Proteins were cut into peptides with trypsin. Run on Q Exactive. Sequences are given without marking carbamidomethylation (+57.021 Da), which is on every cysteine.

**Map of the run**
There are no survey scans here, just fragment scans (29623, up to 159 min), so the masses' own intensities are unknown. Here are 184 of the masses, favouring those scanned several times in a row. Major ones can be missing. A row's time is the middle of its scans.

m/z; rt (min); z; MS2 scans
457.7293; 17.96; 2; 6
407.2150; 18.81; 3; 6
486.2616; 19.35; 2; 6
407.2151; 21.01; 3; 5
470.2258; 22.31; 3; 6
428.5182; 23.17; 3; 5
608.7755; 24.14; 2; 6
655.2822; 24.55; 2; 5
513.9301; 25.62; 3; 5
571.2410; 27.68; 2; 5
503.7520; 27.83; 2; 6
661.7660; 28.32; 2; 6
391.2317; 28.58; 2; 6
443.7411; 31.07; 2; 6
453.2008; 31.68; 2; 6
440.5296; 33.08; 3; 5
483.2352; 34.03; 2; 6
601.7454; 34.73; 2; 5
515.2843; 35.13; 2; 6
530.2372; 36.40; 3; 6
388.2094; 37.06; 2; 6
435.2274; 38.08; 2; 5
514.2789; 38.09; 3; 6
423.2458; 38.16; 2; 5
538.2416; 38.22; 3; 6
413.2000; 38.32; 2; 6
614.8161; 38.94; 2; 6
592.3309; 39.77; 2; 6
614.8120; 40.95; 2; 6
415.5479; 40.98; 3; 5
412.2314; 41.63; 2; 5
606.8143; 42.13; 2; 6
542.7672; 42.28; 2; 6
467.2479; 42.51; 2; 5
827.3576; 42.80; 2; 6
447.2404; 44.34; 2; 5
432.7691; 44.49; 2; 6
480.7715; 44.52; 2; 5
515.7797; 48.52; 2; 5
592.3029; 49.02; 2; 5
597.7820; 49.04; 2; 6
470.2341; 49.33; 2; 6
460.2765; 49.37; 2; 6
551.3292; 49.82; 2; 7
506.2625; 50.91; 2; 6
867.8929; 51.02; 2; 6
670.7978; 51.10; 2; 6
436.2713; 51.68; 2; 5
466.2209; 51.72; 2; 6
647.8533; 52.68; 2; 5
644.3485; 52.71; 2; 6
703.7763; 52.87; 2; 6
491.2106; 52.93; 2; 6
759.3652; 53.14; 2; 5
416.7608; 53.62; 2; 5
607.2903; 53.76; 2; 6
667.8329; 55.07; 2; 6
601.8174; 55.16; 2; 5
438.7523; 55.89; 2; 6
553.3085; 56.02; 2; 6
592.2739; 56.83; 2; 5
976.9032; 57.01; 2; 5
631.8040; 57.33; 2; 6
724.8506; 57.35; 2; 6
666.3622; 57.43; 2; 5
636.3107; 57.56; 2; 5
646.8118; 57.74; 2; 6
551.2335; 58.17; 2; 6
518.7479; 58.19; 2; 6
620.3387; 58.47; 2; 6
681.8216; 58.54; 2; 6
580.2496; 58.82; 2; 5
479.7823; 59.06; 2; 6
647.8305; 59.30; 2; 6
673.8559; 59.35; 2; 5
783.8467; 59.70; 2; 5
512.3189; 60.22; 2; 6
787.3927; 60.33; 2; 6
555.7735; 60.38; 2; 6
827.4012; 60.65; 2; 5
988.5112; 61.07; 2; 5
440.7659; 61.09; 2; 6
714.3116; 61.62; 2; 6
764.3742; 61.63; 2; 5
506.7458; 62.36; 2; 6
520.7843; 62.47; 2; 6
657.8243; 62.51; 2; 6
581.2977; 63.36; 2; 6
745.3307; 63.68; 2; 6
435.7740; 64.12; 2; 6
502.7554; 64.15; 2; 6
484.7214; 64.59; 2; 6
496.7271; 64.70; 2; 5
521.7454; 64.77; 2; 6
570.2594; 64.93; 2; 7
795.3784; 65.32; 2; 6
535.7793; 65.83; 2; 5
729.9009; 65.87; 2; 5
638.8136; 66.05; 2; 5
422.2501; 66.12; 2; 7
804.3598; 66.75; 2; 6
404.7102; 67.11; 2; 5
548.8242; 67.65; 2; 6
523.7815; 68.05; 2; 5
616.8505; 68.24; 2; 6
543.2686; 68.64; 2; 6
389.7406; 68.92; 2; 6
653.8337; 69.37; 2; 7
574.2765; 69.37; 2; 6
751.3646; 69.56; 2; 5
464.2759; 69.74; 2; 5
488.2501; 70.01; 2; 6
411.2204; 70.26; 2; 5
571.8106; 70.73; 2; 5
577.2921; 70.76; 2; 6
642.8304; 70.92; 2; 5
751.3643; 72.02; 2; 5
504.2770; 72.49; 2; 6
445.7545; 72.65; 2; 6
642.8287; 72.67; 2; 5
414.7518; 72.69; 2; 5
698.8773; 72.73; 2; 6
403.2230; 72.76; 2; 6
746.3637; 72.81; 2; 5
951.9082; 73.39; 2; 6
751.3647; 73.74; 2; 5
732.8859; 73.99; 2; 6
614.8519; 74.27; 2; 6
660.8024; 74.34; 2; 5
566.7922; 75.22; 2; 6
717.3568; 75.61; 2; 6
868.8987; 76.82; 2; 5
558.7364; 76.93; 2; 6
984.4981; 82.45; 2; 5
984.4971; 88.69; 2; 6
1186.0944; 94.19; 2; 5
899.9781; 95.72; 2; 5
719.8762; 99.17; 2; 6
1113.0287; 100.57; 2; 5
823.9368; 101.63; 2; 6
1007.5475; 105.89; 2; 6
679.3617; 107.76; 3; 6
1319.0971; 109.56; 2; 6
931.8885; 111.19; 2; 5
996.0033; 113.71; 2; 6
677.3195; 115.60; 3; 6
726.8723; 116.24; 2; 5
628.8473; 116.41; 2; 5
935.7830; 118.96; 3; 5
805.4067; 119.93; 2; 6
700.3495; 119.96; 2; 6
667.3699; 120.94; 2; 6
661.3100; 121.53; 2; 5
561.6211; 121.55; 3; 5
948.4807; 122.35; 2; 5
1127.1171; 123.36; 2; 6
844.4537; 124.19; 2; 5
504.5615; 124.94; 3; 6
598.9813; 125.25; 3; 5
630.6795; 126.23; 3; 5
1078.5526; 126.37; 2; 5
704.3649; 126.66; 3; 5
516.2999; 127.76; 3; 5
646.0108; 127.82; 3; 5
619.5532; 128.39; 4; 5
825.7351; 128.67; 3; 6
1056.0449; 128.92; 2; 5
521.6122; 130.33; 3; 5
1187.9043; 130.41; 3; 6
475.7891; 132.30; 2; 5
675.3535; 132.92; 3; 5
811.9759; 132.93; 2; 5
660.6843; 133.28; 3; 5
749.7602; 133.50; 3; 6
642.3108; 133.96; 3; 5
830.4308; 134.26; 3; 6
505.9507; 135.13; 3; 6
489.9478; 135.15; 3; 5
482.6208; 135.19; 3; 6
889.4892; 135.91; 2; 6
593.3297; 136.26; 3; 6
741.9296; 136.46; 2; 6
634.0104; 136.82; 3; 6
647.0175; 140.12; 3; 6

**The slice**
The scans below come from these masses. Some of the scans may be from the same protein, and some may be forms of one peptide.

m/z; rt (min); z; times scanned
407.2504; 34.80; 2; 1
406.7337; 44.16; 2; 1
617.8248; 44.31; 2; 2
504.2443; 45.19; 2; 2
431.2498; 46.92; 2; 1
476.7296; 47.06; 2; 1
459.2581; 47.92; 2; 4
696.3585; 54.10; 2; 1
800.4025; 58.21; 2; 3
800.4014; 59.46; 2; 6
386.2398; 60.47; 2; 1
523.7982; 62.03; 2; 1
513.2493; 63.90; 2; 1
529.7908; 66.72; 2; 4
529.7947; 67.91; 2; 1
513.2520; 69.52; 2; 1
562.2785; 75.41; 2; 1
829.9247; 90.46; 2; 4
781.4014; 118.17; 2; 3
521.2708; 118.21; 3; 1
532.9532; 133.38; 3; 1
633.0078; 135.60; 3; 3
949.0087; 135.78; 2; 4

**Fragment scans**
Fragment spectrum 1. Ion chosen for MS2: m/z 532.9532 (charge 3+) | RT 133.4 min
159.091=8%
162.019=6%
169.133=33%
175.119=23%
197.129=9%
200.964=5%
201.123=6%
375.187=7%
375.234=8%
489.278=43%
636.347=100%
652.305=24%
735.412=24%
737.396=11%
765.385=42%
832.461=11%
Ranking: {"GGTEHLGLPVFNTVR": "99%"}
What each peak is:
| m/z | ion |
|---|---|
| 169.133 | internal PV-CO |
| 175.119 | y1 |
| 197.129 | internal PV |
| 201.123 | internal TV |
| 375.234 | y3 |
| 489.278 | y4 |
| 636.347 | y5 |
| 652.305 | b7 |
| 735.412 | y6 |
| 737.396 | a8 |
| 765.385 | b8 |
| 832.461 | y7 |

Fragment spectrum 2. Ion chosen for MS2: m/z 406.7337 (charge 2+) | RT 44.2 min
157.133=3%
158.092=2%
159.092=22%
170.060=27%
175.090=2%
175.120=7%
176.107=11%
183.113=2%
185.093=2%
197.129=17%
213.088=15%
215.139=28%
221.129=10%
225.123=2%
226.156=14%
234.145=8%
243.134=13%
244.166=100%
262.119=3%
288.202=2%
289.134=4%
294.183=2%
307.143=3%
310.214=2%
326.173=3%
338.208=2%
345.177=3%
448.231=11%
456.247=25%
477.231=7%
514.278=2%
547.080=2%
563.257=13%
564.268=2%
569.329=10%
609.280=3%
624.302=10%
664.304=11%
Ranking: {"EIIPDPK as its M+1 isotope": "90%"}
What each peak is:
| m/z | ion |
|---|---|
| 185.093 | internal PD-CO |
| 213.088 | internal PD |
| 215.139 | a2 |
| 225.123 | b2-H2O |
| 226.156 | y2-H2O |
| 243.134 | b2 |
| 244.166 | y2 |
| 326.173 | internal IPD |
| 338.208 | b3-H2O |
| 456.247 | y4 |
| 569.329 | y5 |

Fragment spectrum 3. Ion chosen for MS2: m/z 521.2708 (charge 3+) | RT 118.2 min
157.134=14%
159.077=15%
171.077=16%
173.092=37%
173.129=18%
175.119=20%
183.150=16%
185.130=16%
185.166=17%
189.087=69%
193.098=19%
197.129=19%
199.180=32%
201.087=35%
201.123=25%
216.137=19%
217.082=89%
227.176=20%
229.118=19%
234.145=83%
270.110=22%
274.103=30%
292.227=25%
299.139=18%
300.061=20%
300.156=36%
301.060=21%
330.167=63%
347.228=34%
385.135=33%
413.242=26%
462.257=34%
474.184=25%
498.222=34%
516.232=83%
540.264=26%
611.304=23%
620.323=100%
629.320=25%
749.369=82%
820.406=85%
Ranking: {"SELIDAIAESADISK": "99%"}
What each peak is:
| m/z | ion |
|---|---|
| 157.134 | internal AI-CO |
| 159.077 | internal SA |
| 173.092 | internal AE-CO |
| 173.129 | internal IS-CO |
| 185.130 | internal AI |
| 189.087 | a2 |
| 199.180 | internal LI-CO |
| 201.087 | internal AE |
| 201.123 | internal IS |
| 216.137 | y2-H2O |
| 217.082 | b2 |
| 227.176 | internal LI |
| 229.118 | internal ID |
| 234.145 | y2 |
| 274.103 | internal SAD |
| 300.156 | internal IDA |
| 330.167 | b3 |
| 347.228 | y3 |
| 413.242 | internal LIDA |
| 462.257 | y4 |
| 540.264 | b5-H2O |
| 611.304 | b6-H2O |
| 620.323 | y6 |
| 629.320 | b6 |
| 749.369 | y7 |
| 820.406 | y8 |

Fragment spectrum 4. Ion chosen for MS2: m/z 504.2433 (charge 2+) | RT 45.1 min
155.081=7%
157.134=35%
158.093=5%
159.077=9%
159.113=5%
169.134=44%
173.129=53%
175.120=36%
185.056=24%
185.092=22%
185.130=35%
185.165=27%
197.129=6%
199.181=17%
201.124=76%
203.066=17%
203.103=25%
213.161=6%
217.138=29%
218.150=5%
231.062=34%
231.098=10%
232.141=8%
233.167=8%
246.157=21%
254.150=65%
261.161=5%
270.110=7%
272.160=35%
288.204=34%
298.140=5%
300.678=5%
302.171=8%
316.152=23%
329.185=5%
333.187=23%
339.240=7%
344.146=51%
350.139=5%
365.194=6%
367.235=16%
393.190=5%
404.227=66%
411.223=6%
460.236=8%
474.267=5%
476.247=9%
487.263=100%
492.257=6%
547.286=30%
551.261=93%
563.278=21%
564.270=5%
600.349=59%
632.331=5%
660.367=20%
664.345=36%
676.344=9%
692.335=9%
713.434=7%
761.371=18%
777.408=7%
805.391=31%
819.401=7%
Ranking: {"DDLIM(+15.99)ATGR": "99%"}
What each peak is:
| m/z | ion |
|---|---|
| 158.093 | y1-NH3 |
| 175.120 | y1 |
| 203.066 | a2 |
| 231.062 | b2 |
| 232.141 | y2 |
| 316.152 | a3 |
| 333.187 | y3 |
| 344.146 | b3 |
| 404.227 | y4 |
| 487.263 | y5-CH4SO |
| 551.261 | y5 |
| 600.349 | y6-CH4SO |
| 664.345 | y6 |
| 713.434 | y7-CH4SO |

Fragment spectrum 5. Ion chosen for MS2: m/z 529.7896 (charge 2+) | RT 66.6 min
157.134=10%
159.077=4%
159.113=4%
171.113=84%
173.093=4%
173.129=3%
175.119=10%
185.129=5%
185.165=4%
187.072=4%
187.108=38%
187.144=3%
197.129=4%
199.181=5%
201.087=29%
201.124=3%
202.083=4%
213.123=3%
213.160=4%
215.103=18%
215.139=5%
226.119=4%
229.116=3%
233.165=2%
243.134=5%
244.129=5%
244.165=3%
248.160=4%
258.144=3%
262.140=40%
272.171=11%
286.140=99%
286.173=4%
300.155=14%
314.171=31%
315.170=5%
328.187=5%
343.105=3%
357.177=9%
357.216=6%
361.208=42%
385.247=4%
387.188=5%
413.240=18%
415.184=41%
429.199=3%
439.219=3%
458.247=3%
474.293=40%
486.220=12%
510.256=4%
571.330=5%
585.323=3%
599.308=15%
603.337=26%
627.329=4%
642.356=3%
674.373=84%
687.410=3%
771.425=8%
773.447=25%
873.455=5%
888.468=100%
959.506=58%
Ranking: {"VADVAELVDK": "99%"}
What each peak is:
| m/z | ion |
|---|---|
| 159.077 | internal AD-CO |
| 171.113 | b2 |
| 173.093 | internal AE-CO |
| 185.165 | internal LV-CO |
| 187.072 | internal AD |
| 187.108 | internal DV-CO |
| 201.087 | internal AE |
| 213.160 | internal LV |
| 215.103 | internal DV |
| 215.139 | internal EL-CO |
| 243.134 | internal EL |
| 244.129 | y2-H2O |
| 258.144 | a3 |
| 262.140 | y2 |
| 286.140 | b3 |
| 300.155 | internal VAE |
| 314.171 | internal AEL |
| 328.187 | internal LVD |
| 357.177 | internal ADVA |
| 361.208 | y3 |
| 413.240 | internal VAEL |
| 415.184 | internal DVAE |
| 474.293 | y4 |
| 585.323 | y5-H2O |
| 603.337 | y5 |
| 674.373 | y6 |
| 773.447 | y7 |
| 888.468 | y8 |
| 959.506 | y9 |

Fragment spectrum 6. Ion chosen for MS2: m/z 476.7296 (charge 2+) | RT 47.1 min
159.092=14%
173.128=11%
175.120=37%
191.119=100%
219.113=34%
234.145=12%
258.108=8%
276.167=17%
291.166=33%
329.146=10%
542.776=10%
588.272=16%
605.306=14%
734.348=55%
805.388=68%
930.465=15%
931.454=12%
Ranking: {"FAEQWGSK": "99%"}
What each peak is:
| m/z | ion |
|---|---|
| 159.092 | Imm-W |
| 191.119 | a2 |
| 219.113 | b2 |
| 234.145 | y2 |
| 258.108 | internal EQ |
| 291.166 | y3 |
| 329.146 | internal AEQ |
| 605.306 | y5 |
| 734.348 | y6 |
| 805.388 | y7 |

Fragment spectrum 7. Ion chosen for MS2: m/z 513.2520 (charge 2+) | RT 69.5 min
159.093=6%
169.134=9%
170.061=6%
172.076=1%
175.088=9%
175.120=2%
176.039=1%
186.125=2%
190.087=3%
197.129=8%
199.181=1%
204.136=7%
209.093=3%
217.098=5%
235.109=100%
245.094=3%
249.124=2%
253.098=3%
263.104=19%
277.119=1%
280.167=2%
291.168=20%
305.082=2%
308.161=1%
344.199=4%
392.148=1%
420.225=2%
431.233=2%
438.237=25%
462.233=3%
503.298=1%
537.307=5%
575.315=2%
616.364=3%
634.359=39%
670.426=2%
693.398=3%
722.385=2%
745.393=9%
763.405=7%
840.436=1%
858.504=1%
Ranking: {"DFEPVFSGK": "99%"}
What each peak is:
| m/z | ion |
|---|---|
| 169.134 | internal PV-CO |
| 186.125 | y2-H2O |
| 197.129 | internal PV |
| 204.136 | y2 |
| 235.109 | a2 |
| 245.094 | b2-H2O |
| 249.124 | internal FE-CO |
| 263.104 | b2 |
| 277.119 | internal FE |
| 291.168 | y3 |
| 344.199 | internal PVF |
| 392.148 | b3 |
| 420.225 | y4-H2O |
| 431.233 | internal PVFS |
| 438.237 | y4 |
| 537.307 | y5 |
| 634.359 | y6 |
| 745.393 | y7-H2O |
| 763.405 | y7 |

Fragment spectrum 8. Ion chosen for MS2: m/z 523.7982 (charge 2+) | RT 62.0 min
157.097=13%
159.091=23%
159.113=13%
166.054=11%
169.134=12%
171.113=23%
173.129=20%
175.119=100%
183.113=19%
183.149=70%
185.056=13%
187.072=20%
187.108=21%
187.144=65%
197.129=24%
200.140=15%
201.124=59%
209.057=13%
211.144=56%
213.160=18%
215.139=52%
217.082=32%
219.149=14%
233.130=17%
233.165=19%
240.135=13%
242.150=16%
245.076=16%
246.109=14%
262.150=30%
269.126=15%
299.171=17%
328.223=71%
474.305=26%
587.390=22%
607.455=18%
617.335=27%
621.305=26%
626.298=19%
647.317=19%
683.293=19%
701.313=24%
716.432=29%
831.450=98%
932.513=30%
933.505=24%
Ranking: {"LTDELVTVR as its M+1 isotope": "99%"}
What each peak is:
| m/z | ion |
|---|---|
| 175.119 | y1 |
| 187.144 | a2 |
| 197.129 | b2-H2O |
| 215.139 | b2 |
| 474.305 | y4 |
| 587.390 | y5 |
| 716.432 | y6 |
| 932.513 | y8 |

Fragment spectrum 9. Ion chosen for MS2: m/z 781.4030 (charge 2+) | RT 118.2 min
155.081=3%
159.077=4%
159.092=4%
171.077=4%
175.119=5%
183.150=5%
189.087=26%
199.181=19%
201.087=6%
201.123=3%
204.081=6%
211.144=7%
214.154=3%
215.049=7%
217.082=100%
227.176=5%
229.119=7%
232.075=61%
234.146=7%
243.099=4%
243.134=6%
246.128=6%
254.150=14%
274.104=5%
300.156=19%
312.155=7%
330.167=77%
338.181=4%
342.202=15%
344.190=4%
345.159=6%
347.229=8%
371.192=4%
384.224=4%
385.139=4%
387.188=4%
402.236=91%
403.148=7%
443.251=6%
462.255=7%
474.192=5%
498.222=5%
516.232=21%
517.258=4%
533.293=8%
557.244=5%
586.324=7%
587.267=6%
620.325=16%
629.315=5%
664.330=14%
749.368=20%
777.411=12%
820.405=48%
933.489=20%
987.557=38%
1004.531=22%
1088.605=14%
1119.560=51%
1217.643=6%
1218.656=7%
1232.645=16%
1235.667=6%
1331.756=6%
Same neutral mass as scan 3, in a different charge state and at about the same time. Recurring here: that scan's b3, b6, y2, y3, y4, y6, y7 and y8.
Ranking: {"SELIDAIAESADISK": "99%"}
What each peak is:
| m/z | ion |
|---|---|
| 159.077 | internal SA |
| 189.087 | a2 |
| 199.181 | internal LI-CO |
| 201.087 | internal AE |
| 201.123 | internal IS |
| 217.082 | b2 |
| 227.176 | internal LI |
| 229.119 | internal ID |
| 234.146 | y2 |
| 243.134 | internal EL |
| 274.104 | internal SAD |
| 300.156 | internal IDA |
| 312.155 | b3-H2O |
| 330.167 | b3 |
| 342.202 | internal LID |
| 347.229 | y3 |
| 371.192 | internal DAIA |
| 387.188 | internal SADI |
| 403.148 | internal ESAD |
| 443.251 | b4 |
| 462.255 | y4 |
| 533.293 | y5 |
| 620.325 | y6 |
| 629.315 | b6 |
| 749.368 | y7 |
| 820.405 | y8 |
| 933.489 | y9 |
| 1004.531 | y10 |
| 1119.560 | y11 |
| 1232.645 | y12 |

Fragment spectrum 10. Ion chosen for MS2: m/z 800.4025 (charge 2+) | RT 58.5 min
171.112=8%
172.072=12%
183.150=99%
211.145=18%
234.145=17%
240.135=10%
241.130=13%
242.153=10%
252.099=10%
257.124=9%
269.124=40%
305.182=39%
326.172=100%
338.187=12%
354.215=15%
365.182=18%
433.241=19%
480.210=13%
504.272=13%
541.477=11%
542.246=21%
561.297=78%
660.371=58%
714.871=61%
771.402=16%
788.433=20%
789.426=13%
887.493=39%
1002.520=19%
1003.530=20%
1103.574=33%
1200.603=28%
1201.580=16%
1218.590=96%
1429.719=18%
Ranking: {"GNPLDTDVQVGAQASK": "99%"}
What each peak is:
| m/z | ion |
|---|---|
| 172.072 | b2 |
| 183.150 | internal PL-CO |
| 211.145 | internal PL |
| 234.145 | y2 |
| 241.130 | a3 |
| 252.099 | b3-NH3 |
| 257.124 | internal GAQ |
| 269.124 | b3 |
| 305.182 | y3 |
| 326.172 | internal PLD |
| 365.182 | b4-NH3 |
| 433.241 | y4 |
| 480.210 | b5-NH3 |
| 504.272 | y5 |
| 542.246 | internal PLDTD |
| 561.297 | y6 |
| 660.371 | y7 |
| 714.871 | y14^2 |
| 771.402 | y8-NH3 |
| 788.433 | y8 |
| 887.493 | y9 |
| 1002.520 | y10 |
| 1003.530 | y10 isotope |
| 1103.574 | y11 |
| 1200.603 | y12-H2O |
| 1201.580 | y12-NH3 |
| 1218.590 | y12 |

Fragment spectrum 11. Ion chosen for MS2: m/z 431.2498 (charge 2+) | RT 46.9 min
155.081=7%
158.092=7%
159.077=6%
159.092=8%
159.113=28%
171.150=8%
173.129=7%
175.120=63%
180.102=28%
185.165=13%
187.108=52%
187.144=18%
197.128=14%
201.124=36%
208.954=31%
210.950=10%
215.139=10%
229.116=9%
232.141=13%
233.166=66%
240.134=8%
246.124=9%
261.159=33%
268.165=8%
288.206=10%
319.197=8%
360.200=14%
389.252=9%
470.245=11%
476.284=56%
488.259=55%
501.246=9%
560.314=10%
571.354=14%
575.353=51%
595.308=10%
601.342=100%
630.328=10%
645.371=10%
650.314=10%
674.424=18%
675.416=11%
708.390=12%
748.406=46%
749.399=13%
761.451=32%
Ranking: {"LFIQQGR": "99%"}
What each peak is:
| m/z | ion |
|---|---|
| 158.092 | y1-NH3 |
| 175.120 | y1 |
| 232.141 | y2 |
| 233.166 | a2 |
| 261.159 | b2 |
| 360.200 | y3 |
| 470.245 | y4-H2O |
| 488.259 | y4 |
| 601.342 | y5 |
| 748.406 | y6 |

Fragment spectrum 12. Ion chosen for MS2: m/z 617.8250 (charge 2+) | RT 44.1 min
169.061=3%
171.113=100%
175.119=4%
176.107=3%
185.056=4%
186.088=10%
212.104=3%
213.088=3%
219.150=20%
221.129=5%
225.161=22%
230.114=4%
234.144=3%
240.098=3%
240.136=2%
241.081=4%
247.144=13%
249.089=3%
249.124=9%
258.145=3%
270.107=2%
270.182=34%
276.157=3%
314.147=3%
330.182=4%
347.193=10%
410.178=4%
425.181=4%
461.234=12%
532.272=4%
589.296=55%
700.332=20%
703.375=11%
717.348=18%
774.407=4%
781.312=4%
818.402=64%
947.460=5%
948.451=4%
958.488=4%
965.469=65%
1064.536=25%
Ranking: {"VAVFTQGANAEK": "99%"}
What each peak is:
| m/z | ion |
|---|---|
| 171.113 | b2 |
| 186.088 | internal QG |
| 212.104 | internal TQ-H2O |
| 219.150 | internal VF-CO |
| 221.129 | internal FT-CO |
| 230.114 | internal TQ |
| 247.144 | internal VF |
| 249.124 | internal FT |
| 258.145 | y2-H2O |
| 270.182 | b3 |
| 276.157 | y2 |
| 314.147 | internal GANA |
| 347.193 | y3 |
| 461.234 | y4 |
| 532.272 | y5 |
| 589.296 | y6 |
| 700.332 | y7-NH3 |
| 703.375 | b7 |
| 717.348 | y7 |
| 774.407 | b8 |
| 818.402 | y8 |
| 947.460 | y9-H2O |
| 948.451 | y9-NH3 |
| 965.469 | y9 |
| 1064.536 | y10 |

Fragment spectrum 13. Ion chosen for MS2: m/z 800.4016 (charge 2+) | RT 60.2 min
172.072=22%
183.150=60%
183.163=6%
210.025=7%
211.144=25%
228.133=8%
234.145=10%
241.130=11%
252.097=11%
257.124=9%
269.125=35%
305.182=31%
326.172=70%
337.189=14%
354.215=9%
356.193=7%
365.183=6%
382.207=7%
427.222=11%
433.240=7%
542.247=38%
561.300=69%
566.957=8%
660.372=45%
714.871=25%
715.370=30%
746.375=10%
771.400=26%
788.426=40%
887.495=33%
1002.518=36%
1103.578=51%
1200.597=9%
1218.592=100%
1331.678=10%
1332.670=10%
Same precursor as scan 10, but 2 min later. Shared peaks include that scan's y6, y7, y8, y9, y10, y11, y12 and y14^2.
Ranking: {"GNPLDTDVQVGAQASK": "99%"}
What each peak is:
| m/z | ion |
|---|---|
| 172.072 | b2 |
| 183.150 | internal PL-CO |
| 211.144 | internal PL |
| 228.133 | internal VQ |
| 234.145 | y2 |
| 241.130 | a3 |
| 252.097 | b3-NH3 |
| 257.124 | internal GAQ |
| 269.125 | b3 |
| 305.182 | y3 |
| 326.172 | internal PLD |
| 354.215 | a4 |
| 356.193 | internal QVGA |
| 365.183 | b4-NH3 |
| 382.207 | b4 |
| 427.222 | internal PLDT |
| 433.240 | y4 |
| 542.247 | internal PLDTD |
| 561.300 | y6 |
| 660.372 | y7 |
| 714.871 | y14^2 |
| 715.370 | y14^2 isotope |
| 771.400 | y8-NH3 |
| 788.426 | y8 |
| 887.495 | y9 |
| 1002.518 | y10 |
| 1103.578 | y11 |
| 1200.597 | y12-H2O |
| 1218.592 | y12 |
| 1331.678 | y13 |
| 1332.670 | y13 isotope |

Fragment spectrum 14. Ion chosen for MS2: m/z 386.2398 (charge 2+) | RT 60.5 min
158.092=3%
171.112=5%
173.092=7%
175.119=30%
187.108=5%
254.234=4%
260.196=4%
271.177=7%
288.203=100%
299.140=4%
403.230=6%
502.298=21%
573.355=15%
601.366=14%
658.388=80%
Ranking: {"IGVVDLR": "99%"}
What each peak is:
| m/z | ion |
|---|---|
| 158.092 | y1-NH3 |
| 171.112 | b2 |
| 175.119 | y1 |
| 271.177 | y2-NH3 |
| 288.203 | y2 |
| 403.230 | y3 |
| 502.298 | y4 |
| 601.366 | y5 |
| 658.388 | y6 |

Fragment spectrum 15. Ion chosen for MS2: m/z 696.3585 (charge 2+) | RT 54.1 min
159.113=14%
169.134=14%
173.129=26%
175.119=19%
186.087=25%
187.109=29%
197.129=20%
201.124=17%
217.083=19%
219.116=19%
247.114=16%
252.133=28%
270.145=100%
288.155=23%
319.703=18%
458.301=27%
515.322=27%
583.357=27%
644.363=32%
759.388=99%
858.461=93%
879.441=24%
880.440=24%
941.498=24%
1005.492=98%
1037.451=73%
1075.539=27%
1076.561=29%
Ranking: {"VSTVM(+15.99)VDEGPTLK": "99%"}
What each peak is:
| m/z | ion |
|---|---|
| 159.113 | a2 |
| 173.129 | internal TV-CO |
| 187.109 | b2 |
| 201.124 | internal TV |
| 219.116 | internal VM(+15.99)-CO |
| 247.114 | internal VM(+15.99) |
| 270.145 | b3-H2O |
| 288.155 | b3 |
| 458.301 | y4 |
| 515.322 | y5 |
| 644.363 | y6 |
| 759.388 | y7 |
| 858.461 | y8 |
| 941.498 | y9-CH4SO |
| 1005.492 | y9 |

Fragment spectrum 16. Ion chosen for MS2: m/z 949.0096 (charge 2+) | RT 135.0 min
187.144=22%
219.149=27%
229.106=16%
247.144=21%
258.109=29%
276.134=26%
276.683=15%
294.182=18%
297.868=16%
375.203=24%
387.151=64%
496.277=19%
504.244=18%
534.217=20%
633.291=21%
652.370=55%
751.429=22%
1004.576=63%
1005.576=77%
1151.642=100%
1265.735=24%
Ranking: {"VFQEEIFGPVVGVTTFK": "99%"}
What each peak is:
| m/z | ion |
|---|---|
| 219.149 | a2 |
| 247.144 | b2 |
| 258.109 | internal QE |
| 276.134 | internal FQ |
| 294.182 | y2 |
| 375.203 | b3 |
| 387.151 | internal QEE |
| 496.277 | y4 |
| 504.244 | b4 |
| 534.217 | internal FQEE |
| 633.291 | b5 |
| 652.370 | y6 |
| 751.429 | y7 |
| 1004.576 | y10 |
| 1005.576 | y10 isotope |
| 1151.642 | y11 |

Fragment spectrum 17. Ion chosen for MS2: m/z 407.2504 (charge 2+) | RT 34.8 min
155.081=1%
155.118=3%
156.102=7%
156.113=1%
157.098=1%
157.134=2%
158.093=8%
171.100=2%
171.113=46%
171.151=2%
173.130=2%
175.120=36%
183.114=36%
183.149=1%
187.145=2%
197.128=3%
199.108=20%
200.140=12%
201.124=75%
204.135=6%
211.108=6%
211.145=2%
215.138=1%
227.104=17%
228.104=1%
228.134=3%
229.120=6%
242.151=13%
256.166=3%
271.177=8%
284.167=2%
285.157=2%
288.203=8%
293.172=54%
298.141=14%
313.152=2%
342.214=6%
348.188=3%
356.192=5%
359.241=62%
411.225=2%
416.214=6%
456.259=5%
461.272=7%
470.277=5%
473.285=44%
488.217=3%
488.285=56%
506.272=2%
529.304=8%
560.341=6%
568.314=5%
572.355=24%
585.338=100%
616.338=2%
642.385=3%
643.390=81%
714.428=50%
Ranking: {"VAAVNAIR": "99%"}
What each peak is:
| m/z | ion |
|---|---|
| 158.093 | y1-NH3 |
| 171.113 | b2 |
| 175.120 | y1 |
| 242.151 | b3 |
| 271.177 | y2-NH3 |
| 285.157 | internal AVN |
| 288.203 | y2 |
| 342.214 | y3-NH3 |
| 356.192 | internal AAVN |
| 359.241 | y3 |
| 456.259 | y4-NH3 |
| 473.285 | y4 |
| 572.355 | y5 |
| 643.390 | y6 |
| 714.428 | y7 |

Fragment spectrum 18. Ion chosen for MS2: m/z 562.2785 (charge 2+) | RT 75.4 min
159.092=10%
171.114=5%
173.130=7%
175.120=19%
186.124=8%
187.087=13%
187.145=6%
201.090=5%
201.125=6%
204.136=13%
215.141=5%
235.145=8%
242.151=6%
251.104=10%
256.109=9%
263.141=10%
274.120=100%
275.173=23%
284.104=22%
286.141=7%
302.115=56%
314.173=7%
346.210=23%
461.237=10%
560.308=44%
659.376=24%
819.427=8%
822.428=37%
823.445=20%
Ranking: {"DWYVVDAAGK": "90%"}
What each peak is:
| m/z | ion |
|---|---|
| 159.092 | Imm-W |
| 186.124 | y2-H2O |
| 204.136 | y2 |
| 235.145 | internal YV-CO |
| 263.141 | internal YV |
| 274.120 | a2 |
| 275.173 | y3 |
| 284.104 | b2-H2O |
| 286.141 | internal VDA |
| 302.115 | b2 |
| 314.173 | internal VVD |
| 346.210 | y4 |
| 461.237 | y5 |
| 560.308 | y6 |
| 659.376 | y7 |

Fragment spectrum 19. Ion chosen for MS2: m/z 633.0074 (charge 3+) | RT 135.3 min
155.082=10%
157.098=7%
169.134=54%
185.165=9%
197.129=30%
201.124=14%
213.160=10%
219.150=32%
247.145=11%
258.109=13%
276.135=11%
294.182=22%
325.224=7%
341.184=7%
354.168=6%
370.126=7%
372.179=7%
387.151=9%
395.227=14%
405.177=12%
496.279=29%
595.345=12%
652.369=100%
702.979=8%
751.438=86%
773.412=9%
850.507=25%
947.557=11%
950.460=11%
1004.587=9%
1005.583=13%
The same neutral mass as scan 16, at another charge and at about the same time. Recurring here: that scan's b2, y2, y4, y6, y7 and y10.
Ranking: {"VFQEEIFGPVVGVTTFK": "99%"}
What each peak is:
| m/z | ion |
|---|---|
| 155.082 | internal GP |
| 157.098 | internal VG |
| 169.134 | internal PV-CO |
| 197.129 | internal PV |
| 201.124 | internal VT |
| 219.150 | a2 |
| 247.145 | b2 |
| 258.109 | internal QE |
| 276.135 | internal FQ |
| 294.182 | y2 |
| 354.168 | internal EEI-H2O |
| 372.179 | internal EEI |
| 387.151 | internal QEE |
| 395.227 | y3 |
| 405.177 | internal FQE |
| 496.279 | y4 |
| 595.345 | y5 |
| 652.369 | y6 |
| 751.438 | y7 |
| 850.507 | y8 |
| 947.557 | y9 |
| 950.460 | b8 |
| 1004.587 | y10 |

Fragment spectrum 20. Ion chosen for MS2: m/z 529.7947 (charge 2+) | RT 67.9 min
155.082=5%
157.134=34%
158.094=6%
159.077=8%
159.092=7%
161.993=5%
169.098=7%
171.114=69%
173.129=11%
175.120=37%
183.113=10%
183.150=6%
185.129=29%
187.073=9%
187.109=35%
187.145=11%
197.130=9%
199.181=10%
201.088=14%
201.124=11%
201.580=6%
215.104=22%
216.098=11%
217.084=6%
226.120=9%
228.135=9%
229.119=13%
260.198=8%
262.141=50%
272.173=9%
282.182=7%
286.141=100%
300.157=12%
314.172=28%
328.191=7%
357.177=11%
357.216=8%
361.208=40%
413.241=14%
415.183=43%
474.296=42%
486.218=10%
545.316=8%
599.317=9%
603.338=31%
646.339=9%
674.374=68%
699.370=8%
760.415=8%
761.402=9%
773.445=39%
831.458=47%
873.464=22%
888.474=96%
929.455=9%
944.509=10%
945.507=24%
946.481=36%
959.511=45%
Same precursor as scan 5. Shared peaks include scan 5's y2, y3, y4, y5, y6, y7, y8 and y9.
Ranking: {"VADVAELVDK": "90%"}
What each peak is:
| m/z | ion |
|---|---|
| 159.077 | internal AD-CO |
| 171.114 | b2 |
| 187.073 | internal AD |
| 187.109 | internal DV-CO |
| 201.088 | internal AE |
| 215.104 | internal DV |
| 262.141 | y2 |
| 286.141 | b3 |
| 300.157 | internal VAE |
| 314.172 | internal AEL |
| 328.191 | internal LVD |
| 357.177 | internal ADVA |
| 361.208 | y3 |
| 413.241 | internal VAEL |
| 415.183 | internal DVAE |
| 474.296 | y4 |
| 603.338 | y5 |
| 674.374 | y6 |
| 773.445 | y7 |
| 888.474 | y8 |
| 959.511 | y9 |

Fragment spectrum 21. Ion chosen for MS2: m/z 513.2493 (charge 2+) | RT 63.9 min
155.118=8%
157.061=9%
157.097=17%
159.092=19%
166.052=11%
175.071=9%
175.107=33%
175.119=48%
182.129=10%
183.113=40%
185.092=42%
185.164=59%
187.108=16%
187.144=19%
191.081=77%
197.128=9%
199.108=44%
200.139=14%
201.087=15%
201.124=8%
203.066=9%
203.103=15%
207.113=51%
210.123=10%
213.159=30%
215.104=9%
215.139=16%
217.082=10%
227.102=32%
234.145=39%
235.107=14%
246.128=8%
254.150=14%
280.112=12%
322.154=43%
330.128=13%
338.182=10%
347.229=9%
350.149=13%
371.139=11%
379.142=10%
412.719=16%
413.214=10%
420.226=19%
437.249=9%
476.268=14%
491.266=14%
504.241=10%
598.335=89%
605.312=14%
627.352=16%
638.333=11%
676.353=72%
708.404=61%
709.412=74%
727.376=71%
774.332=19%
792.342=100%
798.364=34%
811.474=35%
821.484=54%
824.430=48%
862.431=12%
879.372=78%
Ranking: {"YWAEELSK": "99%"}
What each peak is:
| m/z | ion |
|---|---|
| 159.092 | Imm-W |
| 234.145 | y2 |
| 322.154 | a2 |
| 330.128 | internal AEE |
| 347.229 | y3 |
| 350.149 | b2 |
| 476.268 | y4 |
| 504.241 | precursor-H2O^2 |
| 605.312 | y5 |
| 676.353 | y6 |
| 862.431 | y7 |

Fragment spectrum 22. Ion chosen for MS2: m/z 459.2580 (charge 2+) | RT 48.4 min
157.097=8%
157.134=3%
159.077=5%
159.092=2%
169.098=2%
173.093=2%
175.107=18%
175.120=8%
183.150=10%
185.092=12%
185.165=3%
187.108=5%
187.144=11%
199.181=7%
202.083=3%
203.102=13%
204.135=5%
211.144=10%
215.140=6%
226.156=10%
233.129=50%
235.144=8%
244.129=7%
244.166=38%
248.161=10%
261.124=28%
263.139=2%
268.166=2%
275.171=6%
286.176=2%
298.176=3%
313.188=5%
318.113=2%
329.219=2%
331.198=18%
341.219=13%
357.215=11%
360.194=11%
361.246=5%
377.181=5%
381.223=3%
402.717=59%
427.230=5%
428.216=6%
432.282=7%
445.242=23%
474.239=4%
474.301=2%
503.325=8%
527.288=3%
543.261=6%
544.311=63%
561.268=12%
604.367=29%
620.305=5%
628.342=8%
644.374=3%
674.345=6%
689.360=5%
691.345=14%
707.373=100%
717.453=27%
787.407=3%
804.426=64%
Ranking: {"IPYVNSPK": "99%"}
What each peak is:
| m/z | ion |
|---|---|
| 157.097 | internal SP-CO |
| 183.150 | a2 |
| 185.092 | internal SP |
| 202.083 | internal NS |
| 211.144 | b2 |
| 226.156 | y2-H2O |
| 233.129 | internal PY-CO |
| 235.144 | internal YV-CO |
| 244.166 | y2 |
| 261.124 | internal PY |
| 263.139 | internal YV |
| 313.188 | y3-H2O |
| 331.198 | y3 |
| 360.194 | internal PYV |
| 377.181 | internal YVN |
| 402.717 | y7^2 |
| 427.230 | y4-H2O |
| 428.216 | y4-NH3 |
| 445.242 | y4 |
| 474.239 | internal PYVN |
| 527.288 | y5-NH3 |
| 544.311 | y5 |
| 561.268 | internal PYVNS |
| 674.345 | b6 |
| 689.360 | y6-H2O |
| 707.373 | y6 |
| 787.407 | y7-NH3 |
| 804.426 | y7 |

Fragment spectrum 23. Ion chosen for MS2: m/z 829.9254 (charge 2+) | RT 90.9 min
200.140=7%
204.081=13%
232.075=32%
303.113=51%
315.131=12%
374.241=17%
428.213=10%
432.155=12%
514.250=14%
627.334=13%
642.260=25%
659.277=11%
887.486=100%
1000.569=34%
Ranking: {"CAAENIIPSTVELGGK": "90%"}
What each peak is:
| m/z | ion |
|---|---|
| 204.081 | a2 |
| 232.075 | b2 |
| 303.113 | b3 |
| 315.131 | internal AEN |
| 374.241 | y4 |
| 428.213 | internal AENI |
| 432.155 | b4 |
| 514.250 | internal PSTVE |
| 627.334 | internal PSTVEL |
| 642.260 | b6-NH3 |
| 659.277 | b6 |
| 887.486 | y9 |
| 1000.569 | y10 |

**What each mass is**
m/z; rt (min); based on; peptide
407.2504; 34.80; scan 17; VAAVNAIR
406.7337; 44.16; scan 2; EIIPDPK as its M+1 isotope
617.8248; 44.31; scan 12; VAVFTQGANAEK
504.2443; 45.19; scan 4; DDLIM(+15.99)ATGR
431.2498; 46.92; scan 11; LFIQQGR
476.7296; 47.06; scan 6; FAEQWGSK
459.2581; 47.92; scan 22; IPYVNSPK
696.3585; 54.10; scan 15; VSTVM(+15.99)VDEGPTLK
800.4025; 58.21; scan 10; GNPLDTDVQVGAQASK
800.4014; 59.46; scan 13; GNPLDTDVQVGAQASK
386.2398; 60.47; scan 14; IGVVDLR
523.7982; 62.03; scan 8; LTDELVTVR as its M+1 isotope
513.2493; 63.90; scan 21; YWAEELSK
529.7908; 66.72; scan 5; VADVAELVDK
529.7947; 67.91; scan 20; VADVAELVDK
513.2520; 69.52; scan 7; DFEPVFSGK
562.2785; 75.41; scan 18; DWYVVDAAGK
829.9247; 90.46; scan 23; CAAENIIPSTVELGGK
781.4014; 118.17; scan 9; SELIDAIAESADISK
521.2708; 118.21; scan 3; SELIDAIAESADISK
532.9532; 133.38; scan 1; GGTEHLGLPVFNTVR
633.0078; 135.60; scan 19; VFQEEIFGPVVGVTTFK
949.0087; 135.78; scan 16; VFQEEIFGPVVGVTTFK